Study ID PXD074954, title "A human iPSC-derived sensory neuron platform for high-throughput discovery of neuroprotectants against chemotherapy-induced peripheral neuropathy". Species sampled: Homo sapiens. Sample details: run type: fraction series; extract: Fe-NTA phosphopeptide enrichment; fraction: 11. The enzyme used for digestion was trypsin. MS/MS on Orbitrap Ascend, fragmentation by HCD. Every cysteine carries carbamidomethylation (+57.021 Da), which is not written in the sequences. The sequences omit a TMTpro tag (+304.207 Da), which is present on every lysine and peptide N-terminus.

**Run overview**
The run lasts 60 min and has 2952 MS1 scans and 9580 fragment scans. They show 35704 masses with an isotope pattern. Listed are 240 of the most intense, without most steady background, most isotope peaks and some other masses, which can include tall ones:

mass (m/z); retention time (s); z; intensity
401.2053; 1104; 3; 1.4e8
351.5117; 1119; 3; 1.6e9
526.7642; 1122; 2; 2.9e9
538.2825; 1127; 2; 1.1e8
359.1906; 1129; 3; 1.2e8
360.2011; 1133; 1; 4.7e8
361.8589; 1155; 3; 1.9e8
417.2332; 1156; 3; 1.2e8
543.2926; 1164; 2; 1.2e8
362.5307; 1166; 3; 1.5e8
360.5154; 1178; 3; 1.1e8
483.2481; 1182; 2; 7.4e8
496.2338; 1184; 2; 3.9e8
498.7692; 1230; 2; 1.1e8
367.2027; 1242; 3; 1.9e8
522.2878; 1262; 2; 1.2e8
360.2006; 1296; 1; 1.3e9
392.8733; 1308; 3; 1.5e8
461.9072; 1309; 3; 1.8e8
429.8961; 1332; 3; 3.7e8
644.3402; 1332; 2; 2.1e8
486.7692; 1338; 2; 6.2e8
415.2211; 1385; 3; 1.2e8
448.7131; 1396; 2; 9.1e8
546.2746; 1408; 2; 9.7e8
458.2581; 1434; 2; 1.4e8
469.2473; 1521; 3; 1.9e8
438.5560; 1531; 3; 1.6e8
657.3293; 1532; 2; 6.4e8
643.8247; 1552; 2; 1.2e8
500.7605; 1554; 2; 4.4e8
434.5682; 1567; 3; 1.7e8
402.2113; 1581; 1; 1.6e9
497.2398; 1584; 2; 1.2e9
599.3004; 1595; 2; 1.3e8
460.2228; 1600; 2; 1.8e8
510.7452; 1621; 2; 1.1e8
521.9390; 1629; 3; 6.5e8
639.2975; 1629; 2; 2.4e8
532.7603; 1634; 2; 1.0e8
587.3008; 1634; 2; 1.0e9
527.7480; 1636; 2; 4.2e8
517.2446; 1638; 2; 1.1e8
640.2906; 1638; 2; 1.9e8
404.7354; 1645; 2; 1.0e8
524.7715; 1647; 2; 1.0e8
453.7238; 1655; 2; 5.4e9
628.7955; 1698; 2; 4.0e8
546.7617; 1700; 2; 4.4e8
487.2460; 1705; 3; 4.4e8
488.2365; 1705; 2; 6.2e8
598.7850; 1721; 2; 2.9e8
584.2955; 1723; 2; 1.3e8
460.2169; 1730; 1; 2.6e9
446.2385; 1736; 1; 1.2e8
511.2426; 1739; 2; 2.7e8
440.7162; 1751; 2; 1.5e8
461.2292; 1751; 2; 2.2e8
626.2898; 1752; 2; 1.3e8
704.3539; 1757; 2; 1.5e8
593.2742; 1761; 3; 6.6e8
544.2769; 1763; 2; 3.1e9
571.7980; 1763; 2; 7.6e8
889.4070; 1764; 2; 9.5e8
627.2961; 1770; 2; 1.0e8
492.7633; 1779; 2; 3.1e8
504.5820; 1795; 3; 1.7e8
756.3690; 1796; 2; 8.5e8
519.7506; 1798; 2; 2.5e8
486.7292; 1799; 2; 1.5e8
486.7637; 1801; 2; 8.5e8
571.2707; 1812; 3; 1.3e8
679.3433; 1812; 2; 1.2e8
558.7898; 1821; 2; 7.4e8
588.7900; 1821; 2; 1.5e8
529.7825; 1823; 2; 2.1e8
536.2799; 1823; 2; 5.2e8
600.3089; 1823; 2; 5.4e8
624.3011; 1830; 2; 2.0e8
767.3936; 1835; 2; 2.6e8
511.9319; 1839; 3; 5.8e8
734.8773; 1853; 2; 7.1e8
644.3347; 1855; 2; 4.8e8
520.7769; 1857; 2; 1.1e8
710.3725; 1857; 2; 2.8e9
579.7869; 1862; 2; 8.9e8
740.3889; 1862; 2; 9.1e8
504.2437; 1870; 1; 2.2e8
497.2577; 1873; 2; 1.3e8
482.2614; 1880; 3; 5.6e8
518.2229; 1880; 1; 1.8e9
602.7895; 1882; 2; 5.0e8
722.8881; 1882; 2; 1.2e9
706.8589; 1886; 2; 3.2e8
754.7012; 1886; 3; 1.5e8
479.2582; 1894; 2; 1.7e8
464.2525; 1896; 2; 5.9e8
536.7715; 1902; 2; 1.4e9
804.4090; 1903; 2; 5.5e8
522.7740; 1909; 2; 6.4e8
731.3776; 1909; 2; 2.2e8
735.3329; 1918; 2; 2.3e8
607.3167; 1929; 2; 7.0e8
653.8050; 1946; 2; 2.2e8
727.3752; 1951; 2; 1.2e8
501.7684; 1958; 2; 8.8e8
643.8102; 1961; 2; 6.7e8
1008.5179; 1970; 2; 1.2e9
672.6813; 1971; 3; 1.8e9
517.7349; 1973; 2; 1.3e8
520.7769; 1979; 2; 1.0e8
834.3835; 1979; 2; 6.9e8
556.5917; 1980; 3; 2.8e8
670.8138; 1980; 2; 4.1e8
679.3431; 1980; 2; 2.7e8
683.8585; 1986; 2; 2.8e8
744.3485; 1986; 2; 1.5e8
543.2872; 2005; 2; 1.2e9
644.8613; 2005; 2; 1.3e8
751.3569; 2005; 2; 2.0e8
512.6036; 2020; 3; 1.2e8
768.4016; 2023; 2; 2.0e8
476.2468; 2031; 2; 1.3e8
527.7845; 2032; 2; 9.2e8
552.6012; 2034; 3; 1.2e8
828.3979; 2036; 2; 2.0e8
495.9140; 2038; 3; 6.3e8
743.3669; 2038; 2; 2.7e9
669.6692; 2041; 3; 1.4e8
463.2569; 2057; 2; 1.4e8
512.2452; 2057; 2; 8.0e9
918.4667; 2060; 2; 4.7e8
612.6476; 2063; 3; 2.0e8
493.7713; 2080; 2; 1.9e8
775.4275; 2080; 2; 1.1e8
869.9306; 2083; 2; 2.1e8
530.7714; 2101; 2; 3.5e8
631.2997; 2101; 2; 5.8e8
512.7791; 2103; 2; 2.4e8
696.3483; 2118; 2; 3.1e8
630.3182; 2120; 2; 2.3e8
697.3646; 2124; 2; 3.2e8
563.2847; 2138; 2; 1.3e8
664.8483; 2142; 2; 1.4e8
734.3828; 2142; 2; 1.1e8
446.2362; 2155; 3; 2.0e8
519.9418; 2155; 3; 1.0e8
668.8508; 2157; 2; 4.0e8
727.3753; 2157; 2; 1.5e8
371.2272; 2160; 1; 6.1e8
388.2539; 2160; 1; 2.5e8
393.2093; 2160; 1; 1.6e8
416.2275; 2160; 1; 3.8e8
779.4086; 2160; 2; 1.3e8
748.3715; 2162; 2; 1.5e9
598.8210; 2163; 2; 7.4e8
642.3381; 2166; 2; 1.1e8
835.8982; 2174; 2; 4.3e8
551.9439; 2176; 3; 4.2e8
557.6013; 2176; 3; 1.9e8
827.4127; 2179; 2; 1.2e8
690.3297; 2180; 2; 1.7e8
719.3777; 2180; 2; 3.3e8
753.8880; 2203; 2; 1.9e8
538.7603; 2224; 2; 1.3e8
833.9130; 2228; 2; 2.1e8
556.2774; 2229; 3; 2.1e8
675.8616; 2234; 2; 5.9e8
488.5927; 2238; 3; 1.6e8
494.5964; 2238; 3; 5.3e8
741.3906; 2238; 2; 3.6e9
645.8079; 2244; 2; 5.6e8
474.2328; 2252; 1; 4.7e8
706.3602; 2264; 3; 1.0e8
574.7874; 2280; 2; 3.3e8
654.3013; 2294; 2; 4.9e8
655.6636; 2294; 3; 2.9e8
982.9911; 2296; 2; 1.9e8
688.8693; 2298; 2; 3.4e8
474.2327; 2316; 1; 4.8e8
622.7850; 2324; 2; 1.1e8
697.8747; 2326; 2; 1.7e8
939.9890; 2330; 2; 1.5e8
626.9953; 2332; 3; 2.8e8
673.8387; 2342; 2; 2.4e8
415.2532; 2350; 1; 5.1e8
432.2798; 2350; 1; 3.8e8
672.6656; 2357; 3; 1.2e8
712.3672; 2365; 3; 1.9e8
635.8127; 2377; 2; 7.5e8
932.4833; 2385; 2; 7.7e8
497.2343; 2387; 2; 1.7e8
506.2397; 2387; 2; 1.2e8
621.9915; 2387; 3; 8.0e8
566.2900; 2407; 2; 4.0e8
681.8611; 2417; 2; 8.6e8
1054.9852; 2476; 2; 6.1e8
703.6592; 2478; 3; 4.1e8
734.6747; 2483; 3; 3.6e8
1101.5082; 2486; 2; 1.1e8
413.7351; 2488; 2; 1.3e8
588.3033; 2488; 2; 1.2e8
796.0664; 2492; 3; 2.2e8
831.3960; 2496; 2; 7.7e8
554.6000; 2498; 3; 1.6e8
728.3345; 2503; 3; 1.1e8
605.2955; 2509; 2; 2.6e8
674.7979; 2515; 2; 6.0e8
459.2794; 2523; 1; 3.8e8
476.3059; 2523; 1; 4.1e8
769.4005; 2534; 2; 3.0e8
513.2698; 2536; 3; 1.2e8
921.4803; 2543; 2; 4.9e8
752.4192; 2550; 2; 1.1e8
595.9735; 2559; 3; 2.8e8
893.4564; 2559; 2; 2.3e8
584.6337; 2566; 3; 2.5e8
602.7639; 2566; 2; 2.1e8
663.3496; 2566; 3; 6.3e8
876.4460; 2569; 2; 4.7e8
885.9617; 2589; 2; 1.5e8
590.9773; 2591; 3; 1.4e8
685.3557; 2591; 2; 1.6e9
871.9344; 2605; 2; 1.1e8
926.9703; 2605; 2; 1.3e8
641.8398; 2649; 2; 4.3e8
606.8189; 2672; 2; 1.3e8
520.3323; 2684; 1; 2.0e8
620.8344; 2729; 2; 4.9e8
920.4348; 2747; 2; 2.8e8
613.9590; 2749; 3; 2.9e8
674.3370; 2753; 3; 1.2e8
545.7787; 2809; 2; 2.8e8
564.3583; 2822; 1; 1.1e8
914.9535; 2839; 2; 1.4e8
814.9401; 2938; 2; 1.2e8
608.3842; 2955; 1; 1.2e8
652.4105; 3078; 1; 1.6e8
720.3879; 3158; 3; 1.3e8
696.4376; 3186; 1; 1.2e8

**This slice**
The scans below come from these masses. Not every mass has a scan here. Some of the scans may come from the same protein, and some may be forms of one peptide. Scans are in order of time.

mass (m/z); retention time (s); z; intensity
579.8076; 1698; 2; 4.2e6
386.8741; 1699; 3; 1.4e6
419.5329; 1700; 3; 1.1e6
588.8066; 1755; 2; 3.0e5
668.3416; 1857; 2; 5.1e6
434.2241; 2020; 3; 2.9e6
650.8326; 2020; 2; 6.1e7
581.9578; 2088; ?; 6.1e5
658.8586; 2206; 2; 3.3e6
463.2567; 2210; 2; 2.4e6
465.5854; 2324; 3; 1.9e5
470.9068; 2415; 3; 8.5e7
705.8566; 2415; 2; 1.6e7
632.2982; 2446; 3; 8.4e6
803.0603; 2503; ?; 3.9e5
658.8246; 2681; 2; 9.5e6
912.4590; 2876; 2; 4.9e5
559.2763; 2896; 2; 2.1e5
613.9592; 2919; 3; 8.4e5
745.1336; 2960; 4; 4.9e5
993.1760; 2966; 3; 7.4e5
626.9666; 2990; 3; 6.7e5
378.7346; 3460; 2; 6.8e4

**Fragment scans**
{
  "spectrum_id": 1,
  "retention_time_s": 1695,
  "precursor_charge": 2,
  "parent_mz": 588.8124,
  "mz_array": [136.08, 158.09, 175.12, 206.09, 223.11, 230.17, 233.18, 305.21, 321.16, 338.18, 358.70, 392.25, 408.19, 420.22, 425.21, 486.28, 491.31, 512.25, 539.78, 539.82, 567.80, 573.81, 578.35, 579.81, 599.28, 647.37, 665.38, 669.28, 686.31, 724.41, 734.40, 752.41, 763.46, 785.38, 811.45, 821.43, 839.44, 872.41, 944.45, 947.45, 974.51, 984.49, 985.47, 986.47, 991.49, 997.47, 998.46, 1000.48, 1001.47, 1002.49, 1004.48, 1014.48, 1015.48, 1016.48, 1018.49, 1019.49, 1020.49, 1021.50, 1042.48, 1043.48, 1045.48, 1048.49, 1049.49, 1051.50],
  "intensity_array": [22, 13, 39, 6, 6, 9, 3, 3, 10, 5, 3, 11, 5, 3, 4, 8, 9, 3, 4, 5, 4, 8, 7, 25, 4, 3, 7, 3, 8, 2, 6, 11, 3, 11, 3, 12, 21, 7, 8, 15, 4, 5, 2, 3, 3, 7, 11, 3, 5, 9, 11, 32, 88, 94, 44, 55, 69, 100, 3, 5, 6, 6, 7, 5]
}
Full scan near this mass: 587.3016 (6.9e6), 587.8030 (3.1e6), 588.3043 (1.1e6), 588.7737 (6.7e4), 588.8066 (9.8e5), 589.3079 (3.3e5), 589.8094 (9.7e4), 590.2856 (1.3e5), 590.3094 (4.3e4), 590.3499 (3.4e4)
Proposed sequence: SVSSSSYR, 0.99
Protein: Vimentin (VIM, P08670)
Fragment matches: Y immonium at 136.08; y1-NH3 at 158.09; y1 at 175.12; tag ion at 305.21; y2-NH3 at 321.16; y2 at 338.18; b1 at 392.25; y3-NH3 at 408.19; y3 at 425.21; b2 at 491.31; y4 at 512.25; b3 at 578.35; prec-H2O++ at 579.81; y5 at 599.28; b4-H2O at 647.37; b4 at 665.38; y6-NH3 at 669.28; y6 at 686.31; a5 at 724.41; b5-H2O at 734.40; b5 at 752.41; y7 at 785.38; a6 at 811.45; b6-H2O at 821.43; b6 at 839.44; b7-H2O at 984.49

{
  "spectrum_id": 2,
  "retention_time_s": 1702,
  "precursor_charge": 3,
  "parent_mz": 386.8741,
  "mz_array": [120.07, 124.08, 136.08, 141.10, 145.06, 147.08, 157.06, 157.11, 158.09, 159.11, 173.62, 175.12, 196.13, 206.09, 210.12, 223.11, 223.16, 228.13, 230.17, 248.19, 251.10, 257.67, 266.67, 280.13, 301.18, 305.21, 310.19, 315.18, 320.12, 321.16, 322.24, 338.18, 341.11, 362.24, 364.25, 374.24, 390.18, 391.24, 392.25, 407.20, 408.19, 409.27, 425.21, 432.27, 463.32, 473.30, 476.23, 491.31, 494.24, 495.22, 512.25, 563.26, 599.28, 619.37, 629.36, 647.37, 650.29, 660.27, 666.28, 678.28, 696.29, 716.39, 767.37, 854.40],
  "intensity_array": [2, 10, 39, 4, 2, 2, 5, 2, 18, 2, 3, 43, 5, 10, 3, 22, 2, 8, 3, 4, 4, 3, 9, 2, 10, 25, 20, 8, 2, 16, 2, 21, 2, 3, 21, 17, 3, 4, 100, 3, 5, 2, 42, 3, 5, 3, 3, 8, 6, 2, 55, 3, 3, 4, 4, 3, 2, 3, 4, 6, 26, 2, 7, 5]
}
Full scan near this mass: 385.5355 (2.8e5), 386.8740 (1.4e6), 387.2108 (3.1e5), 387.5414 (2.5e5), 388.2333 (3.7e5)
Relative to scan 1, this peptide measures about 18.01 Da lighter. Recurring here: that scan's b1, b2, y1, y2, y3, y4 and y5. Shifted by that mass: that scan's b4 to 647.37, y7 to 767.37.
Proposed sequence: SVS[Dehydrated]SSSYR, 0.55 / SVSS[Dehydrated]SSYR, 0.35
Protein: Vimentin (VIM, P08670)
Fragment matches (first sequence): Y immonium at 136.08; int(S[Dehydrated]S) at 157.06; y1-H2O at 157.11; y1-NH3 at 158.09; y1 at 175.12; int(SY-CO) at 223.11; int(SY) at 251.10; tag ion at 305.21; y2-NH3 at 321.16; y2 at 338.18; a1 at 364.25; b1 at 392.25; y3-H2O at 407.20; y3-NH3 at 408.19; y3 at 425.21; a2 at 463.32; b2-H2O at 473.30; b2 at 491.31; y4-H2O at 494.24; y4-NH3 at 495.22; y4 at 512.25; y5 at 599.28; a4 at 619.37; b4-H2O at 629.36; b4 at 647.37; y6-H2O at 650.29; b5-H2O at 716.39; y7 at 767.37

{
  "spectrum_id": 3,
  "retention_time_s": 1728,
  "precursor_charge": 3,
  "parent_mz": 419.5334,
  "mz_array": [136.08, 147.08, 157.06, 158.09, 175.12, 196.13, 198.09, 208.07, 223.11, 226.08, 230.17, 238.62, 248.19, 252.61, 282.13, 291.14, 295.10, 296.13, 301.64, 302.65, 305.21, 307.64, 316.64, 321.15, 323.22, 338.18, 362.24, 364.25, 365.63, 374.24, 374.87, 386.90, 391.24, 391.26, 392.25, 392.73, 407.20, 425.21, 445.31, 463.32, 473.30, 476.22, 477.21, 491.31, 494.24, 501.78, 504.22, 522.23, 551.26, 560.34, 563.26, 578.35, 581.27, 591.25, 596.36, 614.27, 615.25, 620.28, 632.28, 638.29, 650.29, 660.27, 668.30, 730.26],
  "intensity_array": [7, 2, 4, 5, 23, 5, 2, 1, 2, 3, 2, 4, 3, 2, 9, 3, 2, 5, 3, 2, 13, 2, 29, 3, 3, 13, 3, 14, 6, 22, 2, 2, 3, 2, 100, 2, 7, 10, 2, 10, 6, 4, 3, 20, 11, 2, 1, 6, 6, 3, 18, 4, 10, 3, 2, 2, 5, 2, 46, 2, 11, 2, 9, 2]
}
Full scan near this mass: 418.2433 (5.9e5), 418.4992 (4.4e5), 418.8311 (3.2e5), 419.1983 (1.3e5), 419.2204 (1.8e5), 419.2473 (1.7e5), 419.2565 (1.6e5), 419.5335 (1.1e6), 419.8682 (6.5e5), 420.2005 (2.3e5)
Compared with scan 1, this peptide measures about 79.97 Da heavier. Shared peaks include scan 1's b1, b2, b3, y1, y2 and y3.
Proposed sequence: SVSSS[Phospho]SYR, 0.75 / SVSS[Phospho]SSYR, 0.15 / SVSSSS[Phospho]YR, 0.10
Protein: Vimentin (VIM, P08670)
Fragment matches (first sequence): Y immonium at 136.08; y1-NH3 at 158.09; y1 at 175.12; y5-H3PO4++ at 291.14; tag ion at 305.21; y2-NH3 at 321.15; y2 at 338.18; a1 at 364.25; b1 at 392.25; y3-H2O at 407.20; y3 at 425.21; a2 at 463.32; b2-H2O at 473.30; b2 at 491.31; y4-H3PO4 at 494.24; b3-H2O at 560.34; b3 at 578.35; y5-H3PO4 at 581.27; y6-H3PO4 at 668.30

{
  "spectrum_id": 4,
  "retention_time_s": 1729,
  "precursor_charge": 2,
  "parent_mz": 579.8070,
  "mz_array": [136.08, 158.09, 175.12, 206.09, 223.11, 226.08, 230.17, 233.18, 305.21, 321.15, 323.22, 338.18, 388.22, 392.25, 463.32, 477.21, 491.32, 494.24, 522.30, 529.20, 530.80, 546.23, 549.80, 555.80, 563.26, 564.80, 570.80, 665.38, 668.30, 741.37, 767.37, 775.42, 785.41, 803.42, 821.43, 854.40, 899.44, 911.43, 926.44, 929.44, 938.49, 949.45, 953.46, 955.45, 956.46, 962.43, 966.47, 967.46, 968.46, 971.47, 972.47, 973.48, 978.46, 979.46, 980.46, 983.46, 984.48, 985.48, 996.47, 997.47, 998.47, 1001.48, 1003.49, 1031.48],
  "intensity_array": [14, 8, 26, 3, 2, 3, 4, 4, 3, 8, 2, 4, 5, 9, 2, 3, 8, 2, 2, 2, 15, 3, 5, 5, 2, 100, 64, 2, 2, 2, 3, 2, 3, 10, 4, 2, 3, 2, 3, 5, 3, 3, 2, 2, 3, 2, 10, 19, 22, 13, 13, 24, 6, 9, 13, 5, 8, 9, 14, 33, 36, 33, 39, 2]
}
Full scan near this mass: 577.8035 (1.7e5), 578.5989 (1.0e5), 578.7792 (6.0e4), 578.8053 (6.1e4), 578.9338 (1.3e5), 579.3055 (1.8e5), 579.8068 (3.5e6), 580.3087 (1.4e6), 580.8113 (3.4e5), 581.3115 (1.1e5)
Proposed sequence: SVSSS[Dehydrated]SYR, 0.45 / SVSSSS[Dehydrated]YR, 0.45
Protein: Vimentin (VIM, P08670)
Fragment matches (first sequence): Y immonium at 136.08; y1-NH3 at 158.09; y1 at 175.12; tag ion at 305.21; y2-NH3 at 321.15; y2 at 338.18; b1 at 392.25; a2 at 463.32; y4-NH3 at 477.21; b2 at 491.32; y4 at 494.24; y5-H2O at 563.26; prec-H2O++ at 570.80; b4 at 665.38; y6 at 668.30; y7 at 767.37; b6-H2O at 803.42; b6 at 821.43

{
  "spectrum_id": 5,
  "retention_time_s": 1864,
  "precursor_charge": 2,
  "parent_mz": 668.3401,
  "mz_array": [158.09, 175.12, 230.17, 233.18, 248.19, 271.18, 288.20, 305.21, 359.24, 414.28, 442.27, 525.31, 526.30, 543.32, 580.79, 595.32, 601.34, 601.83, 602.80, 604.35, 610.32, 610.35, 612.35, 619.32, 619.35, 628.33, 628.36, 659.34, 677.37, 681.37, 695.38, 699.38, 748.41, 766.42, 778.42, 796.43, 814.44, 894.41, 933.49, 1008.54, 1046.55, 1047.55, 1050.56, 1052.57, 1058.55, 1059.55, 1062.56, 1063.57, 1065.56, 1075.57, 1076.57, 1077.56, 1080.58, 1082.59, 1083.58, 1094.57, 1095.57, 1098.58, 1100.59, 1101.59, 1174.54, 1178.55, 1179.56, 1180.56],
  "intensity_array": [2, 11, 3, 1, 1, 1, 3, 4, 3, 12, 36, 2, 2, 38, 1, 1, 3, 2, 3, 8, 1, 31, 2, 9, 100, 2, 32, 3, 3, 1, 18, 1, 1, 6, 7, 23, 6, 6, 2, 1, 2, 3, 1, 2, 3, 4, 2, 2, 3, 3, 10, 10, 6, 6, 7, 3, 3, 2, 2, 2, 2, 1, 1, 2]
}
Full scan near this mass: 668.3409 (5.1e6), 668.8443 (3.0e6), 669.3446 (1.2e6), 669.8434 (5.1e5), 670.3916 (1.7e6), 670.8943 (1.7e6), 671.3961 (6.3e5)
Proposed sequence: HPSS[Phospho]PSALR, 0.98
Protein: Vinexin (SORBS3, O60504)
Fragment matches: y1-NH3 at 158.09; y1 at 175.12; y2-NH3 at 271.18; y2 at 288.20; tag ion at 305.21; y3 at 359.24; a1 at 414.28; b1 at 442.27; y5-H2O at 525.31; y5-NH3 at 526.30; y5 at 543.32; y6-H3PO4 at 612.35; prec-H3PO4++ at 619.35; prec-H2O++ at 659.34; b4-H3PO4 at 695.38; y7-H3PO4 at 699.38; y8-H3PO4 at 796.43; y8 at 894.41

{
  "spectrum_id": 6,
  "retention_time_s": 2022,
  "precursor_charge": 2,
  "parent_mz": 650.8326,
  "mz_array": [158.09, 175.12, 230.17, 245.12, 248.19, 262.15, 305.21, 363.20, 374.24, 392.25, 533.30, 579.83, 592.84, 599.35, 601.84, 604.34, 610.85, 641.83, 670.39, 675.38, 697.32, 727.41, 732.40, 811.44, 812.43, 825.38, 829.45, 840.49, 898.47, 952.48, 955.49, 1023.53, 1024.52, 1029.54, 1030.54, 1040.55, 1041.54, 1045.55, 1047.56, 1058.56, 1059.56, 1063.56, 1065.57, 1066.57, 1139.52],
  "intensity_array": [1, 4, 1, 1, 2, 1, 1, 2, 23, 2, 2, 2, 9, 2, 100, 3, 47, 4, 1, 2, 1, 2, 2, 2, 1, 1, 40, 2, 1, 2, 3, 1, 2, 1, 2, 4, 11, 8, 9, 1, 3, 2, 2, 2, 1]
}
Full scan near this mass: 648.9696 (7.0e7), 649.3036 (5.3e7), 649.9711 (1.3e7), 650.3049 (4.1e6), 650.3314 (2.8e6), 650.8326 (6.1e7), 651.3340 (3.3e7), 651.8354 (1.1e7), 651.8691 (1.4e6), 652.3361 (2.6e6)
Proposed sequence: S[Phospho]PGAAGLTSR, 0.99
Protein: HCLS1-binding protein 3 (HS1BP3, Q53T59)
Fragment matches: y1-NH3 at 158.09; y1 at 175.12; y2-NH3 at 245.12; y2 at 262.15; tag ion at 305.21; y3 at 363.20; y5 at 533.30; b4-H3PO4 at 599.35; prec-H3PO4++ at 601.84; y6 at 604.34; prec-H2O++ at 641.83; b5-H3PO4 at 670.39; y7 at 675.38; b4 at 697.32; b6-H3PO4 at 727.41; y8 at 732.40; y9-H2O at 811.44; y9-NH3 at 812.43; b6 at 825.38; y9 at 829.45; b7-H3PO4 at 840.49

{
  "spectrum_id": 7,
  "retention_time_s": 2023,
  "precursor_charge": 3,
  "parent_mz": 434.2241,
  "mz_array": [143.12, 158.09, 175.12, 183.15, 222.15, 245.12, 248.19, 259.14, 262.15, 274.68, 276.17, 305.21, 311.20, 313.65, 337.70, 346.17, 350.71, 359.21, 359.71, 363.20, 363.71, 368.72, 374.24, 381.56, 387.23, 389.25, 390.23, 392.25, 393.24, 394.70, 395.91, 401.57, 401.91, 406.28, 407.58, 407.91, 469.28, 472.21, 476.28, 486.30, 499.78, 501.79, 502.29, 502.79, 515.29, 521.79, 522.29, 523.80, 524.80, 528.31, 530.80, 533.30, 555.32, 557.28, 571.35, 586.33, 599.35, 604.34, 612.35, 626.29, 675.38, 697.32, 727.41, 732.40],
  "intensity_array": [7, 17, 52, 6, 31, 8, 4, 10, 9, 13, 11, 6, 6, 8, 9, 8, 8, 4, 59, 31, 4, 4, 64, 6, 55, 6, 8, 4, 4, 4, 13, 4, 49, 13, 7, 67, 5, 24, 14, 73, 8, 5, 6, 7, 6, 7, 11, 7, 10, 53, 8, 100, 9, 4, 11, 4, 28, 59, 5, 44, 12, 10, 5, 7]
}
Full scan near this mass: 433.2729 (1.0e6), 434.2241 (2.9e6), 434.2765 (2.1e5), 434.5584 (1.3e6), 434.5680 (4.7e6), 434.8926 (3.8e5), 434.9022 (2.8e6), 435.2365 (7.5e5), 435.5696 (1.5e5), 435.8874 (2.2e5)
The same neutral mass as scan 6, in a different charge state and at about the same time. The peaks in common include that scan's b4, y1, y2, y3, y5, y6, y7 and y8.
Proposed sequence: S[Phospho]PGAAGLTSR, 0.99
Protein: HCLS1-binding protein 3 (HS1BP3, Q53T59)
Fragment matches: y1-NH3 at 158.09; y1 at 175.12; y2-NH3 at 245.12; y2 at 262.15; tag ion at 305.21; y3-NH3 at 346.17; y3 at 363.20; b1 at 472.21; y4 at 476.28; y5-H2O at 515.29; b3-H3PO4 at 528.31; y5 at 533.30; y6-H2O at 586.33; b4-H3PO4 at 599.35; y6 at 604.34; b3 at 626.29; y7 at 675.38; b4 at 697.32; b6-H3PO4 at 727.41; y8 at 732.40

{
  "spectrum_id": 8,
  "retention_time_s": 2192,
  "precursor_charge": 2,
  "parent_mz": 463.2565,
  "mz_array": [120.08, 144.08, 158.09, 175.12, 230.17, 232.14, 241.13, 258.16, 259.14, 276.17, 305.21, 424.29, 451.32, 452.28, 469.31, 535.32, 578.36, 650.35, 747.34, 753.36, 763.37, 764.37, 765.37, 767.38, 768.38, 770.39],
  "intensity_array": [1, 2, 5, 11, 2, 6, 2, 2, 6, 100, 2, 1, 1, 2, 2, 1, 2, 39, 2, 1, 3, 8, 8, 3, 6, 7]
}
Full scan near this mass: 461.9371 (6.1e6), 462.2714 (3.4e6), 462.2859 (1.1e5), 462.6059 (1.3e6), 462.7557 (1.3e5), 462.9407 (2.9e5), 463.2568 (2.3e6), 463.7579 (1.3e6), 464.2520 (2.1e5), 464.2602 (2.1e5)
Proposed sequence: no confident match

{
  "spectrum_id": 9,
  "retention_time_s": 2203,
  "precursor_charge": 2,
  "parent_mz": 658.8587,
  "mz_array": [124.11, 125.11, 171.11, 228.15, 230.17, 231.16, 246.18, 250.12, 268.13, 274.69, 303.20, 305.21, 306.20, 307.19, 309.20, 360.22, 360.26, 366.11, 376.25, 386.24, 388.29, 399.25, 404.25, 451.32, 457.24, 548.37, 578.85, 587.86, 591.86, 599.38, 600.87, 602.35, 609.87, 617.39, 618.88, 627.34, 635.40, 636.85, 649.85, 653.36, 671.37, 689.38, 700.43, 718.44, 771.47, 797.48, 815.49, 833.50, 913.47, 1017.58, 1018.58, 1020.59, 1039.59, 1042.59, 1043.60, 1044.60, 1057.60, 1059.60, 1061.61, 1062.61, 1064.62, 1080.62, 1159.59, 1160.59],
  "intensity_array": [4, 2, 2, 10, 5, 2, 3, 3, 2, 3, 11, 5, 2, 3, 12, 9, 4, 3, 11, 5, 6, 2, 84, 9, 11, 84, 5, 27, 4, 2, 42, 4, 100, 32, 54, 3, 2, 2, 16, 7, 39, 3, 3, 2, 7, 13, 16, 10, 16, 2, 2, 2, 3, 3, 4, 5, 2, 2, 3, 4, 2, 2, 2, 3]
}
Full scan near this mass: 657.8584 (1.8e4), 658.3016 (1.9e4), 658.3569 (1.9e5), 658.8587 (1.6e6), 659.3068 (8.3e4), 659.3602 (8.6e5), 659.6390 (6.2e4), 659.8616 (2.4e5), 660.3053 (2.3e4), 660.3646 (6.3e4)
Proposed sequence: no confident match

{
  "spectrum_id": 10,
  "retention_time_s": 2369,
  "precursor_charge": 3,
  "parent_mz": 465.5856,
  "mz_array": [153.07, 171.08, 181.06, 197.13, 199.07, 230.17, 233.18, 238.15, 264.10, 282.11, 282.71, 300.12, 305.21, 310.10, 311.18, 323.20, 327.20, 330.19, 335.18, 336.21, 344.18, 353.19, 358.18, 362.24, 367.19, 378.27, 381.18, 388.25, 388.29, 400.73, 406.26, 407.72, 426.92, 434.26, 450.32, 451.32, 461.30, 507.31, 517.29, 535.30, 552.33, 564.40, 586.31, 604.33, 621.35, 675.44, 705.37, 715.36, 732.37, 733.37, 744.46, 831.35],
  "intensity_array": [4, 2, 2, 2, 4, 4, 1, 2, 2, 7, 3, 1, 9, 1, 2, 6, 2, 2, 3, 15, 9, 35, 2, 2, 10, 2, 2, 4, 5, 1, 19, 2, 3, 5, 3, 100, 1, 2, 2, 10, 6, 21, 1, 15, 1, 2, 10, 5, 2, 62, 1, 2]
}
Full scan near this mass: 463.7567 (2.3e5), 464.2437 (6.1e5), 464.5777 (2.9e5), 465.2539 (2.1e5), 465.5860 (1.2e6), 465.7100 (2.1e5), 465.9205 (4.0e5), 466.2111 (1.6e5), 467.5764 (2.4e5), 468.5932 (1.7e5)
Proposed sequence: none found

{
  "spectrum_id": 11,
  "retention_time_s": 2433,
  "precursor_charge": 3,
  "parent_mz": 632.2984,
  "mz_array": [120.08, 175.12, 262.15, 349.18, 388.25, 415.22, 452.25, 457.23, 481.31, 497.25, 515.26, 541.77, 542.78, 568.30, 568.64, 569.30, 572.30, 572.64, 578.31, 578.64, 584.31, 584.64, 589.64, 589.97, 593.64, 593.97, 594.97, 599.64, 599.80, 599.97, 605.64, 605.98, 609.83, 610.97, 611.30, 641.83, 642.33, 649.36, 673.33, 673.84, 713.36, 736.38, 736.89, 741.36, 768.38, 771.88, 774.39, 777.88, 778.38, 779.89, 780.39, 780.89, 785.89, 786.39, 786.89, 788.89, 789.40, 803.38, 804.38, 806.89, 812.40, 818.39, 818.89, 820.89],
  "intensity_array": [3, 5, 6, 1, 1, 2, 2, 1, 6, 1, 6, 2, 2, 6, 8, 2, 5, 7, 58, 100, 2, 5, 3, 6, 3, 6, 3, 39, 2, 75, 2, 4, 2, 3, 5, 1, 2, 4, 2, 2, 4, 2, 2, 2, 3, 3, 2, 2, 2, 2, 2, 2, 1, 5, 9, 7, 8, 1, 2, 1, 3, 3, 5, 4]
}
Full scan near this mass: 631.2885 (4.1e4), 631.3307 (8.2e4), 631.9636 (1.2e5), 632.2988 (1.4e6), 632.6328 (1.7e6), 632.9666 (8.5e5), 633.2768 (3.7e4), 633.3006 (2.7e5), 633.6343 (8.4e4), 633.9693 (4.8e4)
Proposed sequence: M[Oxidation]FGGPGTASRPS[Phospho]SSR, 0.75 / M[Oxidation]FGGPGTASRPSS[Phospho]SR, 0.15 / M[Oxidation]FGGPGTAS[Phospho]RPSSSR, 0.05
Protein: Vimentin (VIM, P08670)
Fragment matches (first sequence): F immonium at 120.08; y1 at 175.12; y2 at 262.15; y3 at 349.18; y8-H3PO4++ at 415.22; b1 at 452.25; y5-H3PO4 at 515.26; y11-H3PO4++ at 542.78; prec-H3PO4+++ at 599.64; y13-H3PO4++ at 599.80; prec-H3PO4+++ isotope at 599.97; prec-CH4SO+++ at 610.97; prec-CH4SO+++ isotope at 611.30; b10++ at 641.83; b10++ isotope at 642.33; b4-CH4SO at 649.36; y14-H3PO4++ at 673.33; y14-H3PO4++ isotope at 673.84; b4 at 713.36; b13-H3PO4++ at 768.38

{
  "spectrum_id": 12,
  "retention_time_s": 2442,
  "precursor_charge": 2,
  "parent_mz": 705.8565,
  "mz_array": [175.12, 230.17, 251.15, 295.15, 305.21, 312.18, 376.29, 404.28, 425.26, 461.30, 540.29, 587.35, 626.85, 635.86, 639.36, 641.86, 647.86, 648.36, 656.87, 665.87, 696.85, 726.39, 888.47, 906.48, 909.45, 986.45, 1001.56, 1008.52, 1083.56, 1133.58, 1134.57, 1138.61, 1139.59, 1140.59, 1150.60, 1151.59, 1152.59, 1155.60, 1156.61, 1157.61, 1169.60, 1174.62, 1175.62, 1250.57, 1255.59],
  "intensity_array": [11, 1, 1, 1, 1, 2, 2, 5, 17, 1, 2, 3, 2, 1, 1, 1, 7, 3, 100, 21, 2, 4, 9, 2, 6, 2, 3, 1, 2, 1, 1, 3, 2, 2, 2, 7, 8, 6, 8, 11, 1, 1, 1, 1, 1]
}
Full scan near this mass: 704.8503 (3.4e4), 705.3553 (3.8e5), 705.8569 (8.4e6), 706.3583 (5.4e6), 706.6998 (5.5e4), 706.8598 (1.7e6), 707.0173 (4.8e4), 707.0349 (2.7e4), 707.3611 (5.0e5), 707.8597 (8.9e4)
Proposed sequence: VGGS[Phospho]SVDLHR, 0.98
Protein: Catenin delta-1 (CTNND1, O60716)
Fragment matches: y1 at 175.12; int(LH) at 251.15; y2-NH3 at 295.15; tag ion at 305.21; y2 at 312.18; a1 at 376.29; b1 at 404.28; y3 at 425.26; b2 at 461.30; y4 at 540.29; b4-H3PO4 at 587.35; y5 at 639.36; prec-H3PO4++ at 656.87; prec-H2O++ at 696.85; y6 at 726.39; b7-H3PO4 at 888.47; y9-H3PO4 at 909.45; b7 at 986.45; b8-H3PO4 at 1001.56; b9-H3PO4 at 1138.61

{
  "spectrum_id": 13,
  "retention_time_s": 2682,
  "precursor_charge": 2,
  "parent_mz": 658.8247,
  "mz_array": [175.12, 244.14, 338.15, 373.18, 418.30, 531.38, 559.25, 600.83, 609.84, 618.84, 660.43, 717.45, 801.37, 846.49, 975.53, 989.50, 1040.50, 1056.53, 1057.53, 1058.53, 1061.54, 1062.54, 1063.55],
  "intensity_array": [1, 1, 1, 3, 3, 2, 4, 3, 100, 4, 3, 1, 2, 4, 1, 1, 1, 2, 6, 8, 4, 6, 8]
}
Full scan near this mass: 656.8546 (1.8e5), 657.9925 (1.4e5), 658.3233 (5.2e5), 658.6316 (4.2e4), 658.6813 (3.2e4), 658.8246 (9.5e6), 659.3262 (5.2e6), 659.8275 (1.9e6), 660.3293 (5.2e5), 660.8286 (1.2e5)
Proposed sequence: LLEGEES[Phospho]R, 0.99
Protein: Vimentin (VIM, P08670) (or a close relative)
Fragment matches: y1 at 175.12; y2-H3PO4 at 244.14; y3-H3PO4 at 373.18; b1 at 418.30; b2 at 531.38; y5-H3PO4 at 559.25; prec-H3PO4++ at 609.84; b3 at 660.43; b4 at 717.45; y7-H3PO4 at 801.37; b5 at 846.49; b6 at 975.53

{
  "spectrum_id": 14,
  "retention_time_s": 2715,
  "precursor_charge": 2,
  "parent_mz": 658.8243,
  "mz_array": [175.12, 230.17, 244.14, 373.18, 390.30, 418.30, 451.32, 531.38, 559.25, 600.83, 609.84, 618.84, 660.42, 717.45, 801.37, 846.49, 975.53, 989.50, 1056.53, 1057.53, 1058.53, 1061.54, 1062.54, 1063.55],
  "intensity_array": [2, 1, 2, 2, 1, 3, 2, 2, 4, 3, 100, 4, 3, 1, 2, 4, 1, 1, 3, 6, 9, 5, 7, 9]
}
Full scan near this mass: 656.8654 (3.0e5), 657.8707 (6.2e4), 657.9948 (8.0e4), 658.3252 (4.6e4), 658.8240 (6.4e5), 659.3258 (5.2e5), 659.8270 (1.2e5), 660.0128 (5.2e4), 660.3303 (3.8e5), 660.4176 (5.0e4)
The same precursor as scan 13. Recurring here: that scan's b1, b2, b3, b4, b5, b6 and y1.
Proposed sequence: LLEGEES[Phospho]R, 0.99
Protein: Vimentin (VIM, P08670) (or a close relative)
Fragment matches: y1 at 175.12; y2-H3PO4 at 244.14; y3-H3PO4 at 373.18; a1 at 390.30; b1 at 418.30; b2 at 531.38; y5-H3PO4 at 559.25; prec-H3PO4++ at 609.84; b3 at 660.42; b4 at 717.45; y7-H3PO4 at 801.37; b5 at 846.49; b6 at 975.53

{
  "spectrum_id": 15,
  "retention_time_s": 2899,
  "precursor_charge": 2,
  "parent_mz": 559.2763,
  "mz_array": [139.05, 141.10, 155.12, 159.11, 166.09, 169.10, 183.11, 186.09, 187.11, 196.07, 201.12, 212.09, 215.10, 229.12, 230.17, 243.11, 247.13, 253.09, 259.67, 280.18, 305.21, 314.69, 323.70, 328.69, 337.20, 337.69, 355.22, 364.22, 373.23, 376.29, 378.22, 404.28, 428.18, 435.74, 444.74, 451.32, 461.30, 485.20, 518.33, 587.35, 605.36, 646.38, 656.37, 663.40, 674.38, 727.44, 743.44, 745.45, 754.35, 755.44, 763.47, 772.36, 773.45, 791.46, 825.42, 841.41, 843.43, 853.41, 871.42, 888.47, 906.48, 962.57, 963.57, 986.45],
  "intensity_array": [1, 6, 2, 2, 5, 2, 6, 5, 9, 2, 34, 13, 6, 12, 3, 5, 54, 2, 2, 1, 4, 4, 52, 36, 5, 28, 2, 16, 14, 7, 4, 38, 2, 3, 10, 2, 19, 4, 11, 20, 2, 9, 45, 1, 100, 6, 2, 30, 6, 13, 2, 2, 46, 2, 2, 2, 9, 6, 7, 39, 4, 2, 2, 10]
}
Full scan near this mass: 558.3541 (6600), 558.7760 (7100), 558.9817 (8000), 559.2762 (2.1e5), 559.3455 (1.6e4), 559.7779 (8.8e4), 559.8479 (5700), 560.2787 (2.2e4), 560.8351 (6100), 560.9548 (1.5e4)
Compared with scan 12, the neutral mass is about 293.16 Da lighter. Shared peaks include scan 12's b1, b2 and b7. Shifted by that mass: scan 12's y4 to 247.13 (y2 here).
Proposed sequence: VGGS[Phospho]SVDL, 0.55 / VGGSS[Phospho]VDL, 0.45
Protein: Catenin delta-1 (CTNND1, O60716)
Fragment matches (first sequence): int(SV-CO) at 159.11; int(SV-H2O) at 169.10; int(SV) at 187.11; int(VD) at 215.10; y2-H2O at 229.12; y2 at 247.13; tag ion at 305.21; a1 at 376.29; b1 at 404.28; b2 at 461.30; b3 at 518.33; b4-H3PO4 at 587.35; b5-H3PO4 at 674.38; b5-H2O at 754.35; b5 at 772.36; b6-H3PO4 at 773.45; a6 at 843.43; b6-H2O at 853.41; b6 at 871.42; b7-H3PO4 at 888.47; b7 at 986.45

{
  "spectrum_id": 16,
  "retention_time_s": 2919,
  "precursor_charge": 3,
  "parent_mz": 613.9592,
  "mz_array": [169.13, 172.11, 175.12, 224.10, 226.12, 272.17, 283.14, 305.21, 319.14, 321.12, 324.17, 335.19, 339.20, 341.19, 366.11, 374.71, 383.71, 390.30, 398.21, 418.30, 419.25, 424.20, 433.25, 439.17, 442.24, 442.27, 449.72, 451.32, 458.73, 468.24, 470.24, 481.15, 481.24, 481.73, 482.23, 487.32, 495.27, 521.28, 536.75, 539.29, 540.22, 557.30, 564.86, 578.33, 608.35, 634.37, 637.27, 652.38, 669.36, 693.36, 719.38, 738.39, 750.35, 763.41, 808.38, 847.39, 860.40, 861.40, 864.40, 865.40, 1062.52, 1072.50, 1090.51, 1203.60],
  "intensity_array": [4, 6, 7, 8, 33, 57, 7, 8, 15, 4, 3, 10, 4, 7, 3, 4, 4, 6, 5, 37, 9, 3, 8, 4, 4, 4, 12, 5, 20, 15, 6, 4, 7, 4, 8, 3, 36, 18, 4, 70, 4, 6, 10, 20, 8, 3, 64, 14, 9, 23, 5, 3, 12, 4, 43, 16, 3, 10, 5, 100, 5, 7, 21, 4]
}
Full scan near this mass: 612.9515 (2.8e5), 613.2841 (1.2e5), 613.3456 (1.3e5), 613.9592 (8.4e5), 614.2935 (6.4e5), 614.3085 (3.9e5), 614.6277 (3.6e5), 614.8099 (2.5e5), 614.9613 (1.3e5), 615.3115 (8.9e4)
Proposed sequence: LCDDGPQLPTS[Phospho]PR, 0.99
Protein: Vinexin (SORBS3, O60504)
Fragment matches: y1 at 175.12; int(PQ) at 226.12; y2 at 272.17; int(GPQ) at 283.14; tag ion at 305.21; y5++ at 319.14; int(PQL) at 339.20; y3-H3PO4 at 341.19; int(PTS[Phospho]) at 366.11; a1 at 390.30; b1 at 418.30; y3 at 439.17; y4-H3PO4 at 442.24; y5-H3PO4 at 539.29; y4 at 540.22; b2 at 578.33; y5 at 637.27; y6-H3PO4 at 652.38; b3 at 693.36; y6 at 750.35; b4 at 808.38; b5-H2O at 847.39; y7-H2O at 860.40; b5 at 865.40; a7 at 1062.52; b7-H2O at 1072.50; b7 at 1090.51; b8 at 1203.60

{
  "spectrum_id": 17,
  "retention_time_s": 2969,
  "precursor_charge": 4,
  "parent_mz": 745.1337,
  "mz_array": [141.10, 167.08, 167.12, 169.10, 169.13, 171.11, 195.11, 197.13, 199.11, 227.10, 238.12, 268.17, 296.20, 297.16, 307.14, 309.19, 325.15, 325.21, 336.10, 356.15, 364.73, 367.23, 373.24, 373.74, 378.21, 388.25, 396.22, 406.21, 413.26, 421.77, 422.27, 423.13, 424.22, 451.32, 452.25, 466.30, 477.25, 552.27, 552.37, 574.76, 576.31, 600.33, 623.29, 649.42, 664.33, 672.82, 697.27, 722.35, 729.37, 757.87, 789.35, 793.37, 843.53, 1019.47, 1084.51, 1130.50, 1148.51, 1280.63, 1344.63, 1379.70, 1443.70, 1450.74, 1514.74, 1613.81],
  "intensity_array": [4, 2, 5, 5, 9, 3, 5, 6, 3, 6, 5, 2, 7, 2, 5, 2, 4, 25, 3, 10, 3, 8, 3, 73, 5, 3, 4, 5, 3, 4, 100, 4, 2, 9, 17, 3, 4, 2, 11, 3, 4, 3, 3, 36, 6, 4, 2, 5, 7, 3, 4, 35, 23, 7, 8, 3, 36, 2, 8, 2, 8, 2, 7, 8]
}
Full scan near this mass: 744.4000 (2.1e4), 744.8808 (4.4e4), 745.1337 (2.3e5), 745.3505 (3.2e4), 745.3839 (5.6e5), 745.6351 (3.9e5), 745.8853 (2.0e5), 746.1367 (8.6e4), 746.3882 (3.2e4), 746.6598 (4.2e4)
Proposed sequence: M[Oxidation]PDEPEEPVVAVSS[Phospho]PAVPPPTK, 0.85 / M[Oxidation]PDEPEEPVVAVS[Phospho]SPAVPPPTK, 0.15
Protein: Bromodomain-containing protein 4 (BRD4, O60885)
Fragment matches (first sequence): int(PA-CO) at 141.10; int(PP-CO) at 167.12; int(PA) at 169.10; int(PV-CO) at 169.13; int(VA) at 171.11; int(PP) at 195.11; int(PV) at 197.13; int(PT) at 199.11; int(EP) at 227.10; int(PAV) at 268.17; int(PVV) at 296.20; y3++ at 325.21; int(S[Phospho]PA) at 336.10; int(EPE) at 356.15; y4-H2O++ at 364.73; int(PVVA) at 367.23; y4++ at 373.74; y5-H2O++ at 413.26; y5++ at 422.27; int(SS[Phospho]PA) at 423.13; y1 at 451.32; b1 at 452.25; int(PVVAV) at 466.30; int(PEEPV) at 552.27; y2 at 552.37; b3-CH4SO at 600.33; y3 at 649.42; b3 at 664.33; int(PDEPEE) at 697.27; b4-CH4SO at 729.37; b4 at 793.37; y5 at 843.53; b6 at 1019.47; b7-CH4SO at 1084.51; b7-H2O at 1130.50; b7 at 1148.51; b9-CH4SO at 1280.63; b9 at 1344.63; b10-CH4SO at 1379.70; b10 at 1443.70; b11-CH4SO at 1450.74; b11 at 1514.74; b12 at 1613.81

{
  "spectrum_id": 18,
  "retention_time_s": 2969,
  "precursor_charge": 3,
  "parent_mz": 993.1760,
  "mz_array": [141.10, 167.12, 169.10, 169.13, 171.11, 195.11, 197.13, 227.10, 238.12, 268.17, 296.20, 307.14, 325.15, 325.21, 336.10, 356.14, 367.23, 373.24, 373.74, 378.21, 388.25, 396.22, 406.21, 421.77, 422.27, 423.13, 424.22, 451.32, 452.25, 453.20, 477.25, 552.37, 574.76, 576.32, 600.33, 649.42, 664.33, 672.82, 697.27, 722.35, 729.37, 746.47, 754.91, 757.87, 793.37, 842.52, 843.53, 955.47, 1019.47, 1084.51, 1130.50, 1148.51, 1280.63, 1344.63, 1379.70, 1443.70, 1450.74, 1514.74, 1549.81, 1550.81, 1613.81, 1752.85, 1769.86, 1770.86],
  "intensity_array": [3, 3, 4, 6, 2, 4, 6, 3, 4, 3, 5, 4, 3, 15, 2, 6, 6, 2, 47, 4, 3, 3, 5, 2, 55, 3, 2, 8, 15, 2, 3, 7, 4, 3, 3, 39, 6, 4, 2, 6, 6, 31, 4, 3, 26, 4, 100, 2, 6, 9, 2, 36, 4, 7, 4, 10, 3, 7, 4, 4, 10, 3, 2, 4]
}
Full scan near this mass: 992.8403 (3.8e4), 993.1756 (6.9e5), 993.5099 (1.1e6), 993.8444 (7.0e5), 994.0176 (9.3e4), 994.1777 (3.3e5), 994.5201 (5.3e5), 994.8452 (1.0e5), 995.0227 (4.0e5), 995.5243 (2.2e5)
Same neutral mass as scan 17, at another charge and at about the same time. Recurring here: that scan's b12, y1, y2, y3, y3++, y4++, y5 and y5++.
Proposed sequence: M[Oxidation]PDEPEEPVVAVSS[Phospho]PAVPPPTK, 0.80 / M[Oxidation]PDEPEEPVVAVS[Phospho]SPAVPPPTK, 0.15
Protein: Bromodomain-containing protein 4 (BRD4, O60885)
Fragment matches (first sequence): int(PA-CO) at 141.10; int(PP-CO) at 167.12; int(PA) at 169.10; int(PV-CO) at 169.13; int(VA) at 171.11; int(PP) at 195.11; int(PV) at 197.13; int(EP) at 227.10; int(PAV) at 268.17; int(PVV) at 296.20; y3++ at 325.21; int(S[Phospho]PA) at 336.10; int(EPE) at 356.14; int(PVVA) at 367.23; y4++ at 373.74; y5++ at 422.27; int(SS[Phospho]PA) at 423.13; y1 at 451.32; b1 at 452.25; int(PEEP) at 453.20; y2 at 552.37; b3-CH4SO at 600.33; y3 at 649.42; b3 at 664.33; int(PDEPEE) at 697.27; b4-CH4SO at 729.37; y4 at 746.47; b4 at 793.37; y5 at 843.53; b6-CH4SO at 955.47; b6 at 1019.47; b7-CH4SO at 1084.51; b7-H2O at 1130.50; b7 at 1148.51; b9-CH4SO at 1280.63; b9 at 1344.63; b10-CH4SO at 1379.70; b10 at 1443.70; b11-CH4SO at 1450.74; b11 at 1514.74; b12-CH4SO at 1549.81; b12-CH4SO isotope at 1550.81; b12 at 1613.81; b14-H3PO4 at 1769.86; b14-H3PO4 isotope at 1770.86

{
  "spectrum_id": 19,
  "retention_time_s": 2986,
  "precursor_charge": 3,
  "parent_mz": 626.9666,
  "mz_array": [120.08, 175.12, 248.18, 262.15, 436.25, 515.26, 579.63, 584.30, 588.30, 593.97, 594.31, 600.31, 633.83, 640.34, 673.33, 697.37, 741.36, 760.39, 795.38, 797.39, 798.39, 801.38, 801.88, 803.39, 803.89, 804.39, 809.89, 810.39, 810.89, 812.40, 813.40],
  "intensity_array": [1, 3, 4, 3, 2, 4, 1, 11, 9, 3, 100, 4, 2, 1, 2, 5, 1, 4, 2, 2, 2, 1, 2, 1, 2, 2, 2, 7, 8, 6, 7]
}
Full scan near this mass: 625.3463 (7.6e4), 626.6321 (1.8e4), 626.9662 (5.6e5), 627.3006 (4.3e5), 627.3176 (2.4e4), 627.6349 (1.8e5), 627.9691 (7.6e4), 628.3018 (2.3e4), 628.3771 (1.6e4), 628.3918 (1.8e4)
Proposed sequence: MFGGPGTASRPSS[Phospho]SR, 0.55 / MFGGPGTASRPS[Phospho]SSR, 0.30
Protein: Vimentin (VIM, P08670)
Fragment matches (first sequence): F immonium at 120.08; y1 at 175.12; y2 at 262.15; b1 at 436.25; y5-H3PO4 at 515.26; prec-H3PO4+++ at 594.31; b10++ at 633.83; b3 at 640.34; y14-H3PO4++ at 673.33; b4 at 697.37; b13-H3PO4++ at 760.39; b14-H3PO4++ at 803.89; b14-H3PO4++ isotope at 804.39

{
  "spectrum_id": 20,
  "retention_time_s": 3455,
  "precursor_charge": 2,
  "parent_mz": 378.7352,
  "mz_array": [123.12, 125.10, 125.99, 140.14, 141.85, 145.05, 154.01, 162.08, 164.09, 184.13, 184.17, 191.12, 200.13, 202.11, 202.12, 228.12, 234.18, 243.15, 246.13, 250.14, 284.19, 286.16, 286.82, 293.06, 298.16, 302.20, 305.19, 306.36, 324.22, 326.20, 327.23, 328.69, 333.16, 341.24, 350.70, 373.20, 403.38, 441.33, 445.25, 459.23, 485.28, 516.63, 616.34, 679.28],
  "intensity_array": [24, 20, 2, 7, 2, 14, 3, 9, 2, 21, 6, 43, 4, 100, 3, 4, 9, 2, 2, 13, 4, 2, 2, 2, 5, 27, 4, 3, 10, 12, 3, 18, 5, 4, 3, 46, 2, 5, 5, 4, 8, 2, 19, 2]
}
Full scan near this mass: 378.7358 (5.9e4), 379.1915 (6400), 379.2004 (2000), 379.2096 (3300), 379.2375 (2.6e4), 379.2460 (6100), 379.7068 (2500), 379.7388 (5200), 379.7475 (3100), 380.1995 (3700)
Proposed sequence: no reliable match

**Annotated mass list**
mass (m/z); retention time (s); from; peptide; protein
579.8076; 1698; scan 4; SVSSS[Dehydrated]SYR (site uncertain); VIM
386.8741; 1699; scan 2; SVS[Dehydrated]SSSYR (site uncertain); VIM
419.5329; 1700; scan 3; SVSSS[Phospho]SYR (site uncertain); VIM
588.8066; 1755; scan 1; SVSSSSYR; VIM
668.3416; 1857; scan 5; HPSS[Phospho]PSALR; SORBS3
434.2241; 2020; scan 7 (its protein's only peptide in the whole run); S[Phospho]PGAAGLTSR; HS1BP3 (rests on one peptide)
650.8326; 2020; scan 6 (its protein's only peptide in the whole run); S[Phospho]PGAAGLTSR; HS1BP3 (rests on one peptide)
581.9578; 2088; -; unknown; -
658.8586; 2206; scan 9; unknown; -
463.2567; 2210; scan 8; unknown; -
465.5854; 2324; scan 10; unknown; -
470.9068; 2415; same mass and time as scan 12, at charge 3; VGGS[Phospho]SVDLHR; CTNND1
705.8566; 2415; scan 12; VGGS[Phospho]SVDLHR; CTNND1
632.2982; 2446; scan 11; M[Oxidation]FGGPGTASRPS[Phospho]SSR (site uncertain); VIM
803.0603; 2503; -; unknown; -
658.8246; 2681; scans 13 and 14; LLEGEES[Phospho]R; VIM (or a close relative)
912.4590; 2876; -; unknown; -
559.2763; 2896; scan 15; VGGS[Phospho]SVDL (site uncertain); CTNND1
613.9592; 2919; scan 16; LCDDGPQLPTS[Phospho]PR; SORBS3
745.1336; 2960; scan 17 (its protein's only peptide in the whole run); M[Oxidation]PDEPEEPVVAVSS[Phospho]PAVPPPTK (site uncertain); BRD4 (rests on one peptide)
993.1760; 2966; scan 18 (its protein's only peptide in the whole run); M[Oxidation]PDEPEEPVVAVSS[Phospho]PAVPPPTK (site uncertain); BRD4 (rests on one peptide)
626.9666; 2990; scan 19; MFGGPGTASRPSS[Phospho]SR (site uncertain); VIM
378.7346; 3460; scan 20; unknown; -

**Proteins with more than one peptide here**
- Scans 1, 2, 3, 4, 11, 13, 14 and 19: 3 peptides of Vimentin (VIM, P08670). These scans cover residues 5-12, 14-28 and 403-410 of its 466 residues. 1 of the peptides could also come from a close relative.
- Scans 5 and 16: 2 peptides of Vinexin (SORBS3, O60504). These scans cover residues 520-532 and 542-550 of its 671 residues.
- Scans 12 and 15: 2 peptides of Catenin delta-1 (CTNND1, O60716). These scans cover residues 265-274 of its 968 residues.